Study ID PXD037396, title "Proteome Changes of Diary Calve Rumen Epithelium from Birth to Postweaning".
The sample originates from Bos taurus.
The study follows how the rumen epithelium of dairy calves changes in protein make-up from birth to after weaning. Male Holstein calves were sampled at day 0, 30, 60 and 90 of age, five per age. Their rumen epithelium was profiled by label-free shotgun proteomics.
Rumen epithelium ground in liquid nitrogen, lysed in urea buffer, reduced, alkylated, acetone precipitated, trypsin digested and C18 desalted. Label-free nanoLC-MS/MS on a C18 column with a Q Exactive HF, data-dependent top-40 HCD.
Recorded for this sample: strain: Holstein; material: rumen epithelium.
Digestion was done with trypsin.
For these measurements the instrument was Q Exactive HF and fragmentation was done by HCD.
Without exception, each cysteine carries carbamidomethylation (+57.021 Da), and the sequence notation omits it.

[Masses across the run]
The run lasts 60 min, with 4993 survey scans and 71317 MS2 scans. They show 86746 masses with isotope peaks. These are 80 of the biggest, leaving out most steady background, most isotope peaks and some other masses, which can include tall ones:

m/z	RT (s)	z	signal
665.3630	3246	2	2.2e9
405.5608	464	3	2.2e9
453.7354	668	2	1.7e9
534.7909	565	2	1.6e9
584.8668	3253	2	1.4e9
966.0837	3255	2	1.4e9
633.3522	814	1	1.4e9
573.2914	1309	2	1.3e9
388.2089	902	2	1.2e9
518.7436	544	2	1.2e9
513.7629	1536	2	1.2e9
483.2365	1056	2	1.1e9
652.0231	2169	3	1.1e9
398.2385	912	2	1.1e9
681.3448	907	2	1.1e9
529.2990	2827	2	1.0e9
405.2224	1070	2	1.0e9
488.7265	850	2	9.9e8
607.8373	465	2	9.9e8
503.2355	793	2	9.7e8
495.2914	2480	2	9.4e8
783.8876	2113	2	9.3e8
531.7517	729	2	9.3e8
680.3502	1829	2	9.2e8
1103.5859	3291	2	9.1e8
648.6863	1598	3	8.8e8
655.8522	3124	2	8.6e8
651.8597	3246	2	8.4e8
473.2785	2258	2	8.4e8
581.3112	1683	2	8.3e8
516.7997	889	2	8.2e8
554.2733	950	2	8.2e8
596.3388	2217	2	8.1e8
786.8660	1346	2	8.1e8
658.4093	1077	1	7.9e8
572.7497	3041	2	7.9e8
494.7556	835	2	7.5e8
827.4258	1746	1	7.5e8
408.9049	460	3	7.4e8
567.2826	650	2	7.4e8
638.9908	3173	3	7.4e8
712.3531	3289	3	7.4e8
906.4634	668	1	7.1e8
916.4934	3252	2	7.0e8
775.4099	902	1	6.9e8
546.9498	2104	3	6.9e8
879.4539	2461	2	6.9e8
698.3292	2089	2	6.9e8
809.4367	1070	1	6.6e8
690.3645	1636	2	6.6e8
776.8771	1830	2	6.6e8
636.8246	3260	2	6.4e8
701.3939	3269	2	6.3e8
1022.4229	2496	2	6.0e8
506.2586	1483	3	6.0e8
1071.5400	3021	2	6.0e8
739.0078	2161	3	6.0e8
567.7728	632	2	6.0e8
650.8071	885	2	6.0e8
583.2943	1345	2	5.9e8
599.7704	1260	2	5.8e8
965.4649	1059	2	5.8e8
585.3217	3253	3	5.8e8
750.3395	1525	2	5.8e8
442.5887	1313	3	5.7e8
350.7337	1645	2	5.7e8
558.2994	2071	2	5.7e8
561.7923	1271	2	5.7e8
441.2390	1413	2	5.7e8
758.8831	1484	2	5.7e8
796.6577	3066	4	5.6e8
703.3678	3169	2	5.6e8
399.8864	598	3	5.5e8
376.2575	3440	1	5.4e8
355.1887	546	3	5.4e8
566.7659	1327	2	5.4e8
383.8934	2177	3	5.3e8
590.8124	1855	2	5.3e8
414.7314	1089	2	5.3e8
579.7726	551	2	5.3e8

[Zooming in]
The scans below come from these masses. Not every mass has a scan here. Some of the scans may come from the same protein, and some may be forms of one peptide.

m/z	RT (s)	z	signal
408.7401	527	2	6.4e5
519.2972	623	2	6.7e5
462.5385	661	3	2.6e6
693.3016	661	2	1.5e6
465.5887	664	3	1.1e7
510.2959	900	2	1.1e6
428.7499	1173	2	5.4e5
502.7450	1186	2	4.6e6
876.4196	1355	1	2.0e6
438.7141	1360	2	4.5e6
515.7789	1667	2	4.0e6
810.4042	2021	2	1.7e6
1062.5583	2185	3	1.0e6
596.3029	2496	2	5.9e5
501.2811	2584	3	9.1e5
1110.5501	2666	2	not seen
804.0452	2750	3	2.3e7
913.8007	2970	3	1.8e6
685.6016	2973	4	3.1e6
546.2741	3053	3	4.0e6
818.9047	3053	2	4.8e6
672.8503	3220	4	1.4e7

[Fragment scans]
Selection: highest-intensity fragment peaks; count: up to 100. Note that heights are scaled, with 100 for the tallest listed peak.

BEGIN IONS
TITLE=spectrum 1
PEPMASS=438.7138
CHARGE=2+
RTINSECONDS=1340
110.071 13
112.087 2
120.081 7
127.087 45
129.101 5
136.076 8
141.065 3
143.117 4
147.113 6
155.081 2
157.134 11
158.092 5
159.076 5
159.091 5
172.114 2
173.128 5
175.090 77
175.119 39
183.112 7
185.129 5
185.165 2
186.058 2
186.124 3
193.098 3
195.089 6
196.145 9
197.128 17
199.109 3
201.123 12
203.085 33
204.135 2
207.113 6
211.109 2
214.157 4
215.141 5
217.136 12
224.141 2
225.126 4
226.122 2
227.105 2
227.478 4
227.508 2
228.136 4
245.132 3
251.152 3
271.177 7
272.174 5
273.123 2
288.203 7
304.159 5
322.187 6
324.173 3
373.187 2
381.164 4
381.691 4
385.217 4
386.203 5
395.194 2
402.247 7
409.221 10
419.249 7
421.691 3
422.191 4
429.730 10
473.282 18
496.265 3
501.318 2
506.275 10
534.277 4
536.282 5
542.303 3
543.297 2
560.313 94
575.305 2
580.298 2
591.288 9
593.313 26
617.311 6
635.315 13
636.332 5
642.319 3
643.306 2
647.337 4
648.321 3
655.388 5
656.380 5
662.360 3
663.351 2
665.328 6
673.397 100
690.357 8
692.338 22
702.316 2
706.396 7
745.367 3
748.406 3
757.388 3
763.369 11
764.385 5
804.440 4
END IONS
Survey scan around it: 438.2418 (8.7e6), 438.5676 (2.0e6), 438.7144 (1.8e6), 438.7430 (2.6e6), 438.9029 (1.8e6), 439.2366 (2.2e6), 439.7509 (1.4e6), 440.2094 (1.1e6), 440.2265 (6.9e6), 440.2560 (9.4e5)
Top hit: NPEDVFR
Reliability: good, 90%
Fragment annotation:
175.12: y_1
322.19: y_2
536.28: y_4
665.33: y_5
381.69: y_6(2+)
702.32: b_6
158.09: y_1-NH3
112.09: imm(R-NH3)
120.08: imm(F)
Likely also present: AMLSANIR/2 at m/z 438.24, with b_2 203.09, y_2 288.20, y_3 402.25, y_4 473.28, y_5 560.31, y_6 673.40, y_7 804.44

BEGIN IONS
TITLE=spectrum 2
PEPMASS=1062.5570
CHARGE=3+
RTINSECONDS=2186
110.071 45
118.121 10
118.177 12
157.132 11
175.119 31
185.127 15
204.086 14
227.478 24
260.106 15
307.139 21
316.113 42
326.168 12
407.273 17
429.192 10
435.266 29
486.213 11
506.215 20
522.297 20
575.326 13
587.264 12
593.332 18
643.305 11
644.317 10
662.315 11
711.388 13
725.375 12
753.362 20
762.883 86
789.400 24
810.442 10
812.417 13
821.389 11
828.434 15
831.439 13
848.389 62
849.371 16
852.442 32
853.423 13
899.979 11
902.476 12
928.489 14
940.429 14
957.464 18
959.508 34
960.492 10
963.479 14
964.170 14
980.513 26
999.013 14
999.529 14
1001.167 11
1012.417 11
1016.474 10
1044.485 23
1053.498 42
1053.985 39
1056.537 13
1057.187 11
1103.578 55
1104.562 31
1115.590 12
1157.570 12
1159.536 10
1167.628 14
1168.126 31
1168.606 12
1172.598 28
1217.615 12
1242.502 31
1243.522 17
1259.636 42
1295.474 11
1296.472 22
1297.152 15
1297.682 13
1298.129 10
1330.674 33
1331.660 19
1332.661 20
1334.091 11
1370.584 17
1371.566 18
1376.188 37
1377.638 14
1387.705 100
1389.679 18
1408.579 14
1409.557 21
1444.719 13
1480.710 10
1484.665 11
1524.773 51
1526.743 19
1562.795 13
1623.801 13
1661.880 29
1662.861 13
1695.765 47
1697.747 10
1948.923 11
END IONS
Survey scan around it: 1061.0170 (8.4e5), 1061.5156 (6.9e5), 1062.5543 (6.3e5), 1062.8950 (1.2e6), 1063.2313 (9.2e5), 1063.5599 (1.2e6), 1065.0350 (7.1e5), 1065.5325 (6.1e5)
Top hit: ALLHSACVKPGESVLVHGASGGVGIAACQIAR
Reliability: firm, 99%
Fragment annotation:
175.12: y_1
789.40: y_7
902.48: y_8
959.51: y_9
1115.59: y_11
1172.60: y_12
1259.64: y_13
1330.67: y_14
1387.71: y_15
1524.77: y_16
762.88: y_16(2+)
1623.80: y_17
812.42: y_17(2+)
1103.58: y_23(2+)
1167.63: y_24(2+)
1297.15: y_26(2+)
1376.19: y_28(2+)
1444.72: y_29(2+)
963.48: y_29(3+)
185.13: b_2
435.27: b_4
522.30: b_5
593.33: b_6
753.36: b_7
852.44: b_8
980.51: b_9
725.38: b_14(2+)
1562.80: b_15
1661.88: b_16
831.44: b_16(2+)
899.98: b_17(2+)
928.49: b_18(2+)
575.33: b_6-H2O
1332.66: b_13-H2O
999.01: b_20-NH3(2+)
157.13: a_2
407.27: a_4
1056.54: parent-H2O(3+)
260.11: internal-CV
110.07: imm(H)
1168.13: y_24(2+)+i

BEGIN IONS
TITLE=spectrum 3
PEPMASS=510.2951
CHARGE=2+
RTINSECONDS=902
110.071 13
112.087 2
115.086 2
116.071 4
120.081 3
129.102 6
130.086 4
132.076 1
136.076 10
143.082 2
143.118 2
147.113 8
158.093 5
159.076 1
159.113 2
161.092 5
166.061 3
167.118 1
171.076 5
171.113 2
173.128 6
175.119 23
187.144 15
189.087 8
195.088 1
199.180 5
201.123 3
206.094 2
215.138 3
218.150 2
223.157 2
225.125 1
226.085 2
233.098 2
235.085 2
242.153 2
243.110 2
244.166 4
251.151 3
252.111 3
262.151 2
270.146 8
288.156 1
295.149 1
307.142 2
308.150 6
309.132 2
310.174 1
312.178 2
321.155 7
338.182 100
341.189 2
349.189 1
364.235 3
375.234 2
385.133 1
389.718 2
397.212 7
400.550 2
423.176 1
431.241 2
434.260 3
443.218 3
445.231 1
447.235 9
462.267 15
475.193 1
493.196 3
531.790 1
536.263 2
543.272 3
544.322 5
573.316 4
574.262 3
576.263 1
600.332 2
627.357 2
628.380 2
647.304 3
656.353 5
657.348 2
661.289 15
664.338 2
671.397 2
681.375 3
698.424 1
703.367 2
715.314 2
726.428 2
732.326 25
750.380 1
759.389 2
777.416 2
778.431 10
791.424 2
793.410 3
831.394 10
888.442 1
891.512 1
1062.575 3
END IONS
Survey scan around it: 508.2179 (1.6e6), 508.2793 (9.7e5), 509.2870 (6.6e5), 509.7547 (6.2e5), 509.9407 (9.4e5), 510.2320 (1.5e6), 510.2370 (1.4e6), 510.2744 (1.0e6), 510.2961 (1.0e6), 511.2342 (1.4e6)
Top hit: LLHLGHMAK
Reliability: good, 90%
Fragment annotation:
147.11: y_1
218.15: y_2
349.19: y_3
543.27: y_5
656.35: y_6
793.41: y_7
397.21: y_7(2+)
364.24: b_3
671.40: b_6
129.10: y_1-H2O
130.09: y_1-NH3
201.12: y_2-NH3
445.23: y_8-NH3(2+)
199.18: a_2
110.07: imm(H)

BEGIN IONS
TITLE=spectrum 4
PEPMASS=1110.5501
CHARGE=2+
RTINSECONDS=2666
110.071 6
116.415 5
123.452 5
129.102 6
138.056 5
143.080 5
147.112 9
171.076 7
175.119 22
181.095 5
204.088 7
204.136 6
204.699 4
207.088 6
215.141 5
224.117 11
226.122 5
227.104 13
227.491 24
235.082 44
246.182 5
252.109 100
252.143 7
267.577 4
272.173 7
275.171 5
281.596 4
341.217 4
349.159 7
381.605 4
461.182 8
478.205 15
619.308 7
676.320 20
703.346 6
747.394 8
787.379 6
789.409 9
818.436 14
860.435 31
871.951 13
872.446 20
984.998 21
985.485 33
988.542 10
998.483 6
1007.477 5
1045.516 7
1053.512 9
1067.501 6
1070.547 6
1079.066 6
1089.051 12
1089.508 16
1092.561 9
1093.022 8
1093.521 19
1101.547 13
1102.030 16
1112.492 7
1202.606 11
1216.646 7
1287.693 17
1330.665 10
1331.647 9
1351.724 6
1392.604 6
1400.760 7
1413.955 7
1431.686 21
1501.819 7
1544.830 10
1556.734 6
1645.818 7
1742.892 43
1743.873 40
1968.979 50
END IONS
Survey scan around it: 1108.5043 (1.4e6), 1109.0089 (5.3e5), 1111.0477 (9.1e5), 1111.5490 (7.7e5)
Top hit: NHPEPTLTQLNDALGGNLCR
Reliability: firm, 99%
Fragment annotation:
175.12: y_1
619.31: y_5
676.32: y_6
789.41: y_7
860.44: y_8
1089.51: y_10
1202.61: y_11
1330.67: y_12
1645.82: y_15
1742.89: y_16
871.95: y_16(2+)
1968.98: y_18
985.00: y_18(2+)
1053.51: y_19(2+)
252.11: b_2
349.16: b_3
478.21: b_4
1431.69: b_13
235.08: b_2-NH3
461.18: b_4-NH3
224.12: a_2
1101.55: parent-H2O(2+)
1102.03: parent-NH3(2+)
215.14: internal-TL
227.10: internal-PE
110.07: imm(H)
872.45: y_16(2+)+i

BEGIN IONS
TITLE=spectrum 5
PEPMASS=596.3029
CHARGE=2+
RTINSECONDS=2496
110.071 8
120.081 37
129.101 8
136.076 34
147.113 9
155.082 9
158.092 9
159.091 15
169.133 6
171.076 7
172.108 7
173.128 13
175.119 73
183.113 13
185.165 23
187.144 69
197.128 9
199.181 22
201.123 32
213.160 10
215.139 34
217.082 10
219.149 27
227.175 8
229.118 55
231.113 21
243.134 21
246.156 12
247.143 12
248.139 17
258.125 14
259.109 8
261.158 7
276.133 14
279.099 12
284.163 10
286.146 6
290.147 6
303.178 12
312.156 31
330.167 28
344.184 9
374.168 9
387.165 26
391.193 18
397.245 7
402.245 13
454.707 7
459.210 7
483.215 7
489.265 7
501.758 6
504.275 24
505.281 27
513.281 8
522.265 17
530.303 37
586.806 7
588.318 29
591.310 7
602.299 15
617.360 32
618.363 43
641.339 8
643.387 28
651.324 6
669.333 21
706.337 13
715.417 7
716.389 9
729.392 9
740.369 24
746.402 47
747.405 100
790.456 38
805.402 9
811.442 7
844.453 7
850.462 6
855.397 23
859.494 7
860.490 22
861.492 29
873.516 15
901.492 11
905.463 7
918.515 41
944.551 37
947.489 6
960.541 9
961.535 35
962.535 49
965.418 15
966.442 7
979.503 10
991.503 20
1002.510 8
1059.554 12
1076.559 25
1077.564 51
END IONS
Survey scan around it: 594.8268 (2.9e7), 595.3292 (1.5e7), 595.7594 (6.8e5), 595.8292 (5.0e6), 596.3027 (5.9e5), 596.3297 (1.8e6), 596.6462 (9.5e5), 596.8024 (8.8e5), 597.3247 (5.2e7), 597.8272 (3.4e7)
Top hit: VTWVDLTSDR
Reliability: good, 90%
Fragment annotation:
175.12: y_1
290.15: y_2
591.31: y_5
706.34: y_6
805.40: y_7
201.12: b_2
158.09: y_1-NH3
183.11: b_2-H2O
173.13: a_2
159.09: imm(W)

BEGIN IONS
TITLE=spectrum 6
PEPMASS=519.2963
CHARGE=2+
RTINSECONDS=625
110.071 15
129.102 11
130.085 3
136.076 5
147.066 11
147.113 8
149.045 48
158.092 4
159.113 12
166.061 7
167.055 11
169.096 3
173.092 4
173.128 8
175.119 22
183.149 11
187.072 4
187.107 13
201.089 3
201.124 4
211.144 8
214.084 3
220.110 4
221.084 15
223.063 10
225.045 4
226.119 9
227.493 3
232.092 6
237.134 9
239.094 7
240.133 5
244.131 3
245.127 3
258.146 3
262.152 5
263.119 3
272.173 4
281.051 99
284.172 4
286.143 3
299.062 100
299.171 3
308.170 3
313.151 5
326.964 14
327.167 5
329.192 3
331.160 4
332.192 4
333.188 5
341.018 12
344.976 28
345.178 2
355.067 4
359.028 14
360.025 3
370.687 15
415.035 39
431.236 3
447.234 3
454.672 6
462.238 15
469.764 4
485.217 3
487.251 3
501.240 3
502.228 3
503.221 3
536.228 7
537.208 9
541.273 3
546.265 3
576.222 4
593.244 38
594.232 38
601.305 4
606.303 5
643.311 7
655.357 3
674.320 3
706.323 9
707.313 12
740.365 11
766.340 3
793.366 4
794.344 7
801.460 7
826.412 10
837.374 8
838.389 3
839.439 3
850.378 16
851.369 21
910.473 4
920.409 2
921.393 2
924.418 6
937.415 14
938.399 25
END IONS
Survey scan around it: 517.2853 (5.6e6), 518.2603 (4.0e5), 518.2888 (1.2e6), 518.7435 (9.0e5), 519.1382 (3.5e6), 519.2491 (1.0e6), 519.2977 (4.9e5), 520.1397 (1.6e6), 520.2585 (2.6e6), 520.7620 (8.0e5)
Top hit: VHAALVYHK
Reliability: good, 90%
Fragment annotation:
147.11: y_1
284.17: y_2
447.23: y_3
801.46: y_7
469.76: y_8(2+)
237.13: b_2
308.17: b_3
129.10: y_1-H2O
130.09: y_1-NH3
110.07: imm(H)
136.08: imm(Y)
Likely also present: VSGSLGGGSCR/2 at m/z 518.74, with y_1 175.12, b_2 187.11, b_3 244.13, b_4 331.16, y_5 536.23, y_6 593.24, y_8 793.37, y_9 850.38, y_10 937.42

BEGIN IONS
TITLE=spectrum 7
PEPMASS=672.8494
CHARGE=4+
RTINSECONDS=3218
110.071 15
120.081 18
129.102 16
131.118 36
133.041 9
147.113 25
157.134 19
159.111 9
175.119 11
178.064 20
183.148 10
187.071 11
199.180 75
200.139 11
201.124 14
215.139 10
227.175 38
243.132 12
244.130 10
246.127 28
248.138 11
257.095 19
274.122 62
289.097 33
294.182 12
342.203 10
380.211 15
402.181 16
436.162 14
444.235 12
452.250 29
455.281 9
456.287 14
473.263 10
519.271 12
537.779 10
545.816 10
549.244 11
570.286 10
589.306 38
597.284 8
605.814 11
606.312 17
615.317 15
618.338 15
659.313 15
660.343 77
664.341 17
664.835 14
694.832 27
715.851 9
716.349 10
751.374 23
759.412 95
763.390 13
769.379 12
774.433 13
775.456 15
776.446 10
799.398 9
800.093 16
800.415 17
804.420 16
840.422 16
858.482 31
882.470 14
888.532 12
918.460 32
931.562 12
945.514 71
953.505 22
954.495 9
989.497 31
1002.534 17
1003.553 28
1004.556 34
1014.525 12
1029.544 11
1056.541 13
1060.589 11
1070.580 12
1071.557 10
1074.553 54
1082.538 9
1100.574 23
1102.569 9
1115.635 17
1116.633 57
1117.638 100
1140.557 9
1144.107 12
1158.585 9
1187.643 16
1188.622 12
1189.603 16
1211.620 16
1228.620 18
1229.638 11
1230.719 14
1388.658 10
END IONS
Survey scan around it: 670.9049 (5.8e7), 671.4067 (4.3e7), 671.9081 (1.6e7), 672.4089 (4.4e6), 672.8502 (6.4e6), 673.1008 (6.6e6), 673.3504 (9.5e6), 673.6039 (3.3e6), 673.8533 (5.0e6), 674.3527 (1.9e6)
Top hit: ICQFLSRPLGEEALESVVAHSAFK
Reliability: firm, 99%
Fragment annotation:
147.11: y_1
294.18: y_2
452.25: y_4
589.31: y_5
660.34: y_6
759.41: y_7
380.21: y_7(2+)
858.48: y_8
945.51: y_9
473.26: y_9(2+)
1074.55: y_10
537.78: y_10(2+)
1187.64: y_11
1070.58: y_20(2+)
1144.11: y_21(2+)
274.12: b_2
402.18: b_3
549.24: b_4
1002.53: b_8
715.85: b_12(2+)
751.37: b_13(2+)
129.10: y_1-H2O
1056.54: y_10-H2O
444.24: b_7-H2O(2+)
799.40: b_14-NH3(2+)
1189.60: b_22-NH3(2+)
246.13: a_2
436.16: internal-CQF
597.28: internal-PLGEEA
110.07: imm(H)
120.08: imm(F)
133.04: imm(C(cam))
716.35: b_12(2+)+i
Likely also present: GVSLANWVCLAR/2 at m/z 673.36, with y_1 175.12, b_3 244.13, y_4 519.27, y_5 618.34, y_6 804.42, y_7 918.46, y_8 989.50

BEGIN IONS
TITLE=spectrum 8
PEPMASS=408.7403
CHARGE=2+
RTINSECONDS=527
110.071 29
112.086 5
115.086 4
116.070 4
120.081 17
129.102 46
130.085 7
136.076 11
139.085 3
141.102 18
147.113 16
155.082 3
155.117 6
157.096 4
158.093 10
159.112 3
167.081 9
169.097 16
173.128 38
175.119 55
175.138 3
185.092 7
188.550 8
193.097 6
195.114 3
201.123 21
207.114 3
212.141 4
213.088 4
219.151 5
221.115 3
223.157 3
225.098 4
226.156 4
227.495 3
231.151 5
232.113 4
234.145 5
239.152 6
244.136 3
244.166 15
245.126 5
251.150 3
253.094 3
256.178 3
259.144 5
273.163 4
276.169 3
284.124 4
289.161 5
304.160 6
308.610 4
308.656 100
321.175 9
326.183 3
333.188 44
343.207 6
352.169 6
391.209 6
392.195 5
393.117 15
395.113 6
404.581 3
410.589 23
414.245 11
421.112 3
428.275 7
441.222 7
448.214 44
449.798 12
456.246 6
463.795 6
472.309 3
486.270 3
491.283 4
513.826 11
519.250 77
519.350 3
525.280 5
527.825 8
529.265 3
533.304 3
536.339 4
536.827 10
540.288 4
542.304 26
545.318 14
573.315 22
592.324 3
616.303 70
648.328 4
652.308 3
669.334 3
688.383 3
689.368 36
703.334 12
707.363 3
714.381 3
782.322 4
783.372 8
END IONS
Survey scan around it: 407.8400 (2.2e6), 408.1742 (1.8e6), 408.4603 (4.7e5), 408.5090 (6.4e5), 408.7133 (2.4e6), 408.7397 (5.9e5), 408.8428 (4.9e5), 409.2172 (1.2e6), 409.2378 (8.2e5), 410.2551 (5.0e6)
Top hit: KGSRGSPK
Reliability: good, 90%
Fragment annotation:
147.11: y_1
244.17: y_2
688.38: y_7
486.27: b_5
573.32: b_6
129.10: y_1-H2O
130.09: y_1-NH3
226.16: y_2-H2O
169.10: b_2-NH3
545.32: a_6
112.09: imm(R-NH3)

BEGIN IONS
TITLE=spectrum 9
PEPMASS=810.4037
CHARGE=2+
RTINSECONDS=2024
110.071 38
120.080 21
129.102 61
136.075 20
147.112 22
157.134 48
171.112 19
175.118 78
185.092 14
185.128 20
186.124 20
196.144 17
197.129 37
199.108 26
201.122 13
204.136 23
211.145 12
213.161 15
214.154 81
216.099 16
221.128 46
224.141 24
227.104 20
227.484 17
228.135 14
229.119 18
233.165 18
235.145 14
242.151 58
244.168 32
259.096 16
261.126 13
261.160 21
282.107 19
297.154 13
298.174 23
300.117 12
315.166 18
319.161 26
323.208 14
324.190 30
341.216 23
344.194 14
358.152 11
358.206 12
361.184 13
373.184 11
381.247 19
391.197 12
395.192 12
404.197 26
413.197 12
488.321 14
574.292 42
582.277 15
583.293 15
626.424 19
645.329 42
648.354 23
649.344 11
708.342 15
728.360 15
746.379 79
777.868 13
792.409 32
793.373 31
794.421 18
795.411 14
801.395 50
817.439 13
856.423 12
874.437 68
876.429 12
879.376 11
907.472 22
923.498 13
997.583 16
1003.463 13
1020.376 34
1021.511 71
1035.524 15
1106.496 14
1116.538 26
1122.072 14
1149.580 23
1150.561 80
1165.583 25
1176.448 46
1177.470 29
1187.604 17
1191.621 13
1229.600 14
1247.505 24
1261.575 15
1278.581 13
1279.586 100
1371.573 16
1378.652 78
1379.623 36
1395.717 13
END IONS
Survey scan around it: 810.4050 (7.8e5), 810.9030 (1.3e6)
Top hit: QLVEEFQTAGGVGER
Reliability: firm, 99%
Fragment annotation:
175.12: y_1
361.18: y_3
574.29: y_6
645.33: y_7
1021.51: y_10
1150.56: y_11
1279.59: y_12
1378.65: y_13
242.15: b_2
341.22: b_3
746.38: b_6
874.44: b_7
1261.58: y_12-H2O
224.14: b_2-H2O
323.21: b_3-H2O
324.19: b_3-NH3
582.28: b_5-NH3
728.36: b_6-H2O
856.42: b_7-H2O
214.15: a_2
801.40: parent-H2O(2+)
120.08: imm(F)
Likely also present: KFVLCPECENPETDLHVNPK/3 at m/z 809.39, with y_1 147.11, y_2 244.17, y_3 358.21, b_4 488.32, b_5 648.35, y_8 923.50

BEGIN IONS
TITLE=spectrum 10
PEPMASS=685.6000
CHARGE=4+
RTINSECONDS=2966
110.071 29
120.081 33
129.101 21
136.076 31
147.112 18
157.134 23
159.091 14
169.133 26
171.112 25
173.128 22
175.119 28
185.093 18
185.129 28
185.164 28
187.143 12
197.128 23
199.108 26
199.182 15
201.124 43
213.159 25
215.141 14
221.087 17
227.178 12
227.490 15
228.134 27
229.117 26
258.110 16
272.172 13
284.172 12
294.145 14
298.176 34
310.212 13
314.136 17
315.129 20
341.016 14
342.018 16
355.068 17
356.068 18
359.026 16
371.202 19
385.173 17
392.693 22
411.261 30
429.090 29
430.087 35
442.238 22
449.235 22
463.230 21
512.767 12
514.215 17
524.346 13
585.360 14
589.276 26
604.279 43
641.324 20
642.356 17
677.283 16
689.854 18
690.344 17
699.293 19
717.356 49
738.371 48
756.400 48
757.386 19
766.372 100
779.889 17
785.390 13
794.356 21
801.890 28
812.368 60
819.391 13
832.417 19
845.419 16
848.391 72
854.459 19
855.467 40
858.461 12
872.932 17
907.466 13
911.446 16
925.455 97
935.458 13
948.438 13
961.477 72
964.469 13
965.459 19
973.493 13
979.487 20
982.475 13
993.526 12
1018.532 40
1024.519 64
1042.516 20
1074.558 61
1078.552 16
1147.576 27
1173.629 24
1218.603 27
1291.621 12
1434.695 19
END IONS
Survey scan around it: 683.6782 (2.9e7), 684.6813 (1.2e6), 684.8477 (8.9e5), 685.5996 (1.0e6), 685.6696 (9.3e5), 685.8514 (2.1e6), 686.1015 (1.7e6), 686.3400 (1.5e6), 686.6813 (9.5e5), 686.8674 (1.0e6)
Top hit: IGCHGSSLLVLAPSEAEYVNSLASHK
Reliability: firm, 99%
Fragment annotation:
147.11: y_1
284.17: y_2
371.20: y_3
442.24: y_4
642.36: y_6
756.40: y_7
855.47: y_8
1018.53: y_9
1147.58: y_10
1218.60: y_11
1434.70: y_13
766.37: y_14(2+)
801.89: y_15(2+)
171.11: b_2
699.29: b_7
812.37: b_8
925.46: b_9
463.23: b_9(2+)
1024.52: b_10
512.77: b_10(2+)
129.10: y_1-H2O
794.36: b_8-H2O
314.14: internal-PSE
385.17: internal-APSE
514.22: internal-PSEAE
110.07: imm(H)
136.08: imm(Y)
Likely also present: TPVLLMLGQEDR/2 at m/z 686.37, with y_1 175.12, b_2 199.11, b_3 298.18, b_4 411.26, b_5 524.35, y_6 717.36, y_7 848.39, y_8 961.48, y_9 1074.56, y_10 1173.63

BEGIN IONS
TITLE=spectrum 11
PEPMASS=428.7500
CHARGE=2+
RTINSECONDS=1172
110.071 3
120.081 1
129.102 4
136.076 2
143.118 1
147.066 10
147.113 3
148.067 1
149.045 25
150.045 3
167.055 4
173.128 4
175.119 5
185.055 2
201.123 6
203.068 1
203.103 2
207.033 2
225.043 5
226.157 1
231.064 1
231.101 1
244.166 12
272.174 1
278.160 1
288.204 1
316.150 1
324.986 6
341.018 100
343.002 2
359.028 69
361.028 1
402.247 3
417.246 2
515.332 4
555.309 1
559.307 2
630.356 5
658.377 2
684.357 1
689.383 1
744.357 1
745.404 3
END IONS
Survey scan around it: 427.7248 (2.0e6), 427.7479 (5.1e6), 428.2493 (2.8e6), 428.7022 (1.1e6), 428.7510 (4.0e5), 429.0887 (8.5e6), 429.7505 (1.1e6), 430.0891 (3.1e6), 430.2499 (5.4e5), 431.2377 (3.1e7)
Top hit: no reliable match

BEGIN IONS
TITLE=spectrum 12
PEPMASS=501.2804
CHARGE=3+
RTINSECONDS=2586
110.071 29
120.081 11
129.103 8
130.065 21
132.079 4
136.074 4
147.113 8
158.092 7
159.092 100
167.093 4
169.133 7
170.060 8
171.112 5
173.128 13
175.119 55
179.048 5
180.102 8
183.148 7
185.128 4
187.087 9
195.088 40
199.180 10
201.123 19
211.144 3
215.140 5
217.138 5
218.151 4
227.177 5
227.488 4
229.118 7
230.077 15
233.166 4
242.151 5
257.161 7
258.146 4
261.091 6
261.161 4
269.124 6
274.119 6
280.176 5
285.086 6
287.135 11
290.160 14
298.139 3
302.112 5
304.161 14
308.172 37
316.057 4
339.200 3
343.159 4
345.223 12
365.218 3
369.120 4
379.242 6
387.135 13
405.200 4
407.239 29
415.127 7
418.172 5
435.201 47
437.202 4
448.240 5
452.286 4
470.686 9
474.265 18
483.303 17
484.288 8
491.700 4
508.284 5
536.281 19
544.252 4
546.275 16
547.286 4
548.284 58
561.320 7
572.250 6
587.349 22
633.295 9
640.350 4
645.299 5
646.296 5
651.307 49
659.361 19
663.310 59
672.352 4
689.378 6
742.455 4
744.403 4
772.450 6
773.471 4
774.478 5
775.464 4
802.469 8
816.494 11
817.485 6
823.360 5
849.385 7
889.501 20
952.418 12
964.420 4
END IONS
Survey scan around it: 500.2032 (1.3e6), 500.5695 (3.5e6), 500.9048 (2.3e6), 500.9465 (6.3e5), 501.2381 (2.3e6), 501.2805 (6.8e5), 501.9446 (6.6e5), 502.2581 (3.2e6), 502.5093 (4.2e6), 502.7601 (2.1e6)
Top hit: LM[Oxidation]SSHLPIQLFAK isolated at M+1
Reliability: speculative, 25%
Fragment annotation:
147.11: y_1
218.15: y_2
365.22: y_3
816.49: y_7
572.25: b_5
448.24: b_8(2+)
129.10: y_1-H2O
201.12: y_2-NH3
544.25: a_5
110.07: imm(H)
120.08: imm(F)

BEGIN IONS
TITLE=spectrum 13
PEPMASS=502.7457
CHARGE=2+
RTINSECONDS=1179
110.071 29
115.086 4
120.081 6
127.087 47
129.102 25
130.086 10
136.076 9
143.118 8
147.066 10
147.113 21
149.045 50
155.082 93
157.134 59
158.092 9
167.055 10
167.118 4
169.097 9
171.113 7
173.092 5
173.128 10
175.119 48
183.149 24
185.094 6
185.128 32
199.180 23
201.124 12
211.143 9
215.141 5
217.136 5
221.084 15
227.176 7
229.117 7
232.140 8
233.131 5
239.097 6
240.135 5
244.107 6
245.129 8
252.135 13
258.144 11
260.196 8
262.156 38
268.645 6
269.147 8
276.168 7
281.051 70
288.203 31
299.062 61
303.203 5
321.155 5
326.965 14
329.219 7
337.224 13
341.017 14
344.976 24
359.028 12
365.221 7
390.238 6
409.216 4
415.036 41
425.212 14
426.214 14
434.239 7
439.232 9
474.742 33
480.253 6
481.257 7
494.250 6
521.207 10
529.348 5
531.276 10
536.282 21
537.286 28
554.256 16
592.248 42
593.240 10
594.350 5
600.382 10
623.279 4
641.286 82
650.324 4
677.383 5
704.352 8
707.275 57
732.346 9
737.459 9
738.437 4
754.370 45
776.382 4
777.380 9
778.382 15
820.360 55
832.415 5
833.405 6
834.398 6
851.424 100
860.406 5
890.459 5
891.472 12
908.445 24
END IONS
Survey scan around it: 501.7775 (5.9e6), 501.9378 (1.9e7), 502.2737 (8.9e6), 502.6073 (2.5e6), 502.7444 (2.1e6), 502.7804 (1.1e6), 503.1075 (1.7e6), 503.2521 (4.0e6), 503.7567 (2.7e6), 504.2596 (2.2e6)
Top hit: ALLDACEGR
Reliability: firm, 99%
Fragment annotation:
175.12: y_1
232.14: y_2
521.21: y_4
592.25: y_5
707.28: y_6
820.36: y_7
185.13: b_2
158.09: y_1-NH3
167.12: b_2-H2O
157.13: a_2

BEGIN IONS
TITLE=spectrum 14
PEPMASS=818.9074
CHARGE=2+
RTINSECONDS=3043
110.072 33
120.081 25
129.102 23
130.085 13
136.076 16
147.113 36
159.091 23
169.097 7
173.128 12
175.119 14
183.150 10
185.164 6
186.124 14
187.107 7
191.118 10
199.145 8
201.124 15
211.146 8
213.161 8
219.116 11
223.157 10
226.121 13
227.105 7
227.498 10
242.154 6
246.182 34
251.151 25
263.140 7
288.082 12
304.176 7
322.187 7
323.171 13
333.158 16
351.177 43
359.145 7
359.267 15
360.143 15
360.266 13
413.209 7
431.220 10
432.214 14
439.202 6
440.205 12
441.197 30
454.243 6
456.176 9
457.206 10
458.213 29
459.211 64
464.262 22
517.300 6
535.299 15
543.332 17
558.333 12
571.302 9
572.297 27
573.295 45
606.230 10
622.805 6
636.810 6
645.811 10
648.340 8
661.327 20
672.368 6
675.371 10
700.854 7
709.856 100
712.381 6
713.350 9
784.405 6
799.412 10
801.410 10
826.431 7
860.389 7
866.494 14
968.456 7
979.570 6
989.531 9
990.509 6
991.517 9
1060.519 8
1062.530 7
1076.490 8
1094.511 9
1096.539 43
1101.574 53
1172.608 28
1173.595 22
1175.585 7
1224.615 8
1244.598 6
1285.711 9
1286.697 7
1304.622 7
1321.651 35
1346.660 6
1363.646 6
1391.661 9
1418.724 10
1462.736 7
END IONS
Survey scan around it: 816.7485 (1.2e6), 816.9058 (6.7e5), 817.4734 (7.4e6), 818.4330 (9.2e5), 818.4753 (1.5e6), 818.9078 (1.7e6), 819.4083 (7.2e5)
Top hit: DGDPSWIHSVPIWK
Reliability: good, 90%
Fragment annotation:
147.11: y_1
543.33: y_4
866.49: y_7
979.57: y_8
675.37: y_11(2+)
288.08: b_3
1094.51: b_10
1304.62: b_12
129.10: y_1-H2O
130.09: y_1-NH3
1076.49: b_10-H2O
110.07: imm(H)
159.09: imm(W)
Likely also present: NVHLAPGWLMQLEK/2 at m/z 818.44, with b_3 351.18, b_4 464.26, y_4 517.30, b_5 535.30, y_5 648.34, y_9 1101.57, y_10 1172.61

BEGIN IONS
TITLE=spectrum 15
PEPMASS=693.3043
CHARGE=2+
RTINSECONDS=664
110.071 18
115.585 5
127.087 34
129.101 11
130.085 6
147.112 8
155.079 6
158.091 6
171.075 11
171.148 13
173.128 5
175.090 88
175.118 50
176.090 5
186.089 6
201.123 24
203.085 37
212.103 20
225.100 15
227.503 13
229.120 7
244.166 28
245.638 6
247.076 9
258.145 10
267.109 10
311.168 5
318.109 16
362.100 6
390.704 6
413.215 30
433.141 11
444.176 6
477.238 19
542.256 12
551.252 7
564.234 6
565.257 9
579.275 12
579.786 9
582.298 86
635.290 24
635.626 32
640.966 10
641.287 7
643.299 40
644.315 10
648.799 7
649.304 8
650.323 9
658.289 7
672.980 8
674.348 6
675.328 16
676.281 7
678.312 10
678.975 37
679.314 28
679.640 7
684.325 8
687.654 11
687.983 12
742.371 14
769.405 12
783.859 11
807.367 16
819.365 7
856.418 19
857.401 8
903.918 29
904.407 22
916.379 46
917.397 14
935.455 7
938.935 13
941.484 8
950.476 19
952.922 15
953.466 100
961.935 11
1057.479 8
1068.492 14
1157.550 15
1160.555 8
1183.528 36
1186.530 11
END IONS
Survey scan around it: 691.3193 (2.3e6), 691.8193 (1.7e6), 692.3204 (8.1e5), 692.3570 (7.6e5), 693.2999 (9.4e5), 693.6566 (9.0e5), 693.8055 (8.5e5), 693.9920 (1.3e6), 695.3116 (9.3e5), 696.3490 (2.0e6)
Top hit: AMDDPNVTEHEK
Reliability: firm, 99%
Fragment annotation:
147.11: y_1
413.22: y_3
542.26: y_4
643.30: y_5
742.37: y_6
856.42: y_7
953.47: y_8
477.24: y_8(2+)
1068.49: y_9
1183.53: y_10
203.09: b_2
318.11: b_3
433.14: b_4
129.10: y_1-H2O
130.09: y_1-NH3
258.15: y_2-H2O
935.46: y_8-H2O
175.09: a_2
311.17: internal-PNV
362.10: internal-MDD
110.07: imm(H)

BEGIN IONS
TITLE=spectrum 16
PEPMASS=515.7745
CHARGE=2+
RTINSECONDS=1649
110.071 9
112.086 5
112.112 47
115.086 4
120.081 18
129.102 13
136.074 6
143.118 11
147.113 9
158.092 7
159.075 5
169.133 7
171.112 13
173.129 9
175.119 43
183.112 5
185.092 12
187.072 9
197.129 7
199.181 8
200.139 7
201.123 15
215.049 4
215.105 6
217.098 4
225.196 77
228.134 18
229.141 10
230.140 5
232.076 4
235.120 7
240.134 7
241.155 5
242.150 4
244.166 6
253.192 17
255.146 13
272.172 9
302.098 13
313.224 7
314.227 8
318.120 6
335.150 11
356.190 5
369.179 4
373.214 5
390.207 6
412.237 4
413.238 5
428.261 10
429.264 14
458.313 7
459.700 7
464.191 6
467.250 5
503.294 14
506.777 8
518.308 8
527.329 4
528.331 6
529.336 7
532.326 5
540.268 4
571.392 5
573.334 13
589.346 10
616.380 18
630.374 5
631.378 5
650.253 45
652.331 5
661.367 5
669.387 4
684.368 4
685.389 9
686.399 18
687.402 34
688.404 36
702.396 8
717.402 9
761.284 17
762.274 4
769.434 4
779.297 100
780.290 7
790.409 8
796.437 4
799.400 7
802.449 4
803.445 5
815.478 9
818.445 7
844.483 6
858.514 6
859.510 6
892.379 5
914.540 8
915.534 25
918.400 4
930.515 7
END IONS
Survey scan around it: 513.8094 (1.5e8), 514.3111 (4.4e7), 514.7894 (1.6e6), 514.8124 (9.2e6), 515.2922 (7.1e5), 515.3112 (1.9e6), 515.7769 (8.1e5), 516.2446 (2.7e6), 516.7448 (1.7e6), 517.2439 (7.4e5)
Top hit: GEDILITGGR
Reliability: good, 90%
Fragment annotation:
175.12: y_1
390.21: y_4
503.29: y_5
616.38: y_6
844.48: y_8
187.07: b_2
302.10: b_3
158.09: y_1-NH3
159.08: a_2
506.78: parent-H2O(2+)
112.09: imm(R-NH3)

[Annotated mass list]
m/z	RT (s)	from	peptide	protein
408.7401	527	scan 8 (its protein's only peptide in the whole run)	KGSRGSPK	MXRA5 (rests on one peptide)
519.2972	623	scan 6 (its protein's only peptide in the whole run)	VHAALVYHK	PPP1R8 (rests on one peptide)
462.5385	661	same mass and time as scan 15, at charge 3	AMDDPNVTEHEK	CRAT
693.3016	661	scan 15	AMDDPNVTEHEK	CRAT
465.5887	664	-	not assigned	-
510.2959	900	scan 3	LLHLGHMAK	DDX31
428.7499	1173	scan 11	not assigned	-
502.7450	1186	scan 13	ALLDACEGR	SPTBN1
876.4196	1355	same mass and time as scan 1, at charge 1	NPEDVFR	DNAJB6
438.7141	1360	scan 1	NPEDVFR	DNAJB6
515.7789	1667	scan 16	GEDILITGGR	AOX1
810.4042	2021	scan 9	QLVEEFQTAGGVGER	CRAT
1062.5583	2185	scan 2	ALLHSACVKPGESVLVHGASGGVGIAACQIAR	CRYZ
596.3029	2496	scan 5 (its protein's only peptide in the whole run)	VTWVDLTSDR	TXNRD2 (rests on one peptide)
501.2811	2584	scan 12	LM[Oxidation]SSHLPIQLFAK isolated at M+1 (only a guess)	SULT2B1, if the peptide is right
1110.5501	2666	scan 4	NHPEPTLTQLNDALGGNLCR	AOX1
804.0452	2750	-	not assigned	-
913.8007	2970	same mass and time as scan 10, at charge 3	IGCHGSSLLVLAPSEAEYVNSLASHK	DDX31
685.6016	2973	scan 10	IGCHGSSLLVLAPSEAEYVNSLASHK	DDX31
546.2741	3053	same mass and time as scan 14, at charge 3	DGDPSWIHSVPIWK	SULT2B1
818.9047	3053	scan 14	DGDPSWIHSVPIWK	SULT2B1
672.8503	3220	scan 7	ICQFLSRPLGEEALESVVAHSAFK	SULT2B1

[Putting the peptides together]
- Scans 3 and 10: 2 peptides of ATP-dependent RNA helicase (DDX31, A0AAA9RRF7). These scans cover residues 524-549 and 639-647 of its 736 residues.
- Scans 4 and 16: 2 peptides of Aldehyde oxidase 1 (AOX1, P48034). These scans cover residues 131-150 and 840-849 of its 1339 residues.
- Scans 7 and 14: 2 peptides of Sulfotransferase (SULT2B1, A1A4N6). These scans cover residues 85-98 and 223-246 of its 338 residues. Scan 12 may belong here too.
- Scans 9 and 15: 2 peptides of Carnitine O-acetyltransferase (CRAT, Q08DN5). These scans cover residues 68-82 and 481-492 of its 626 residues.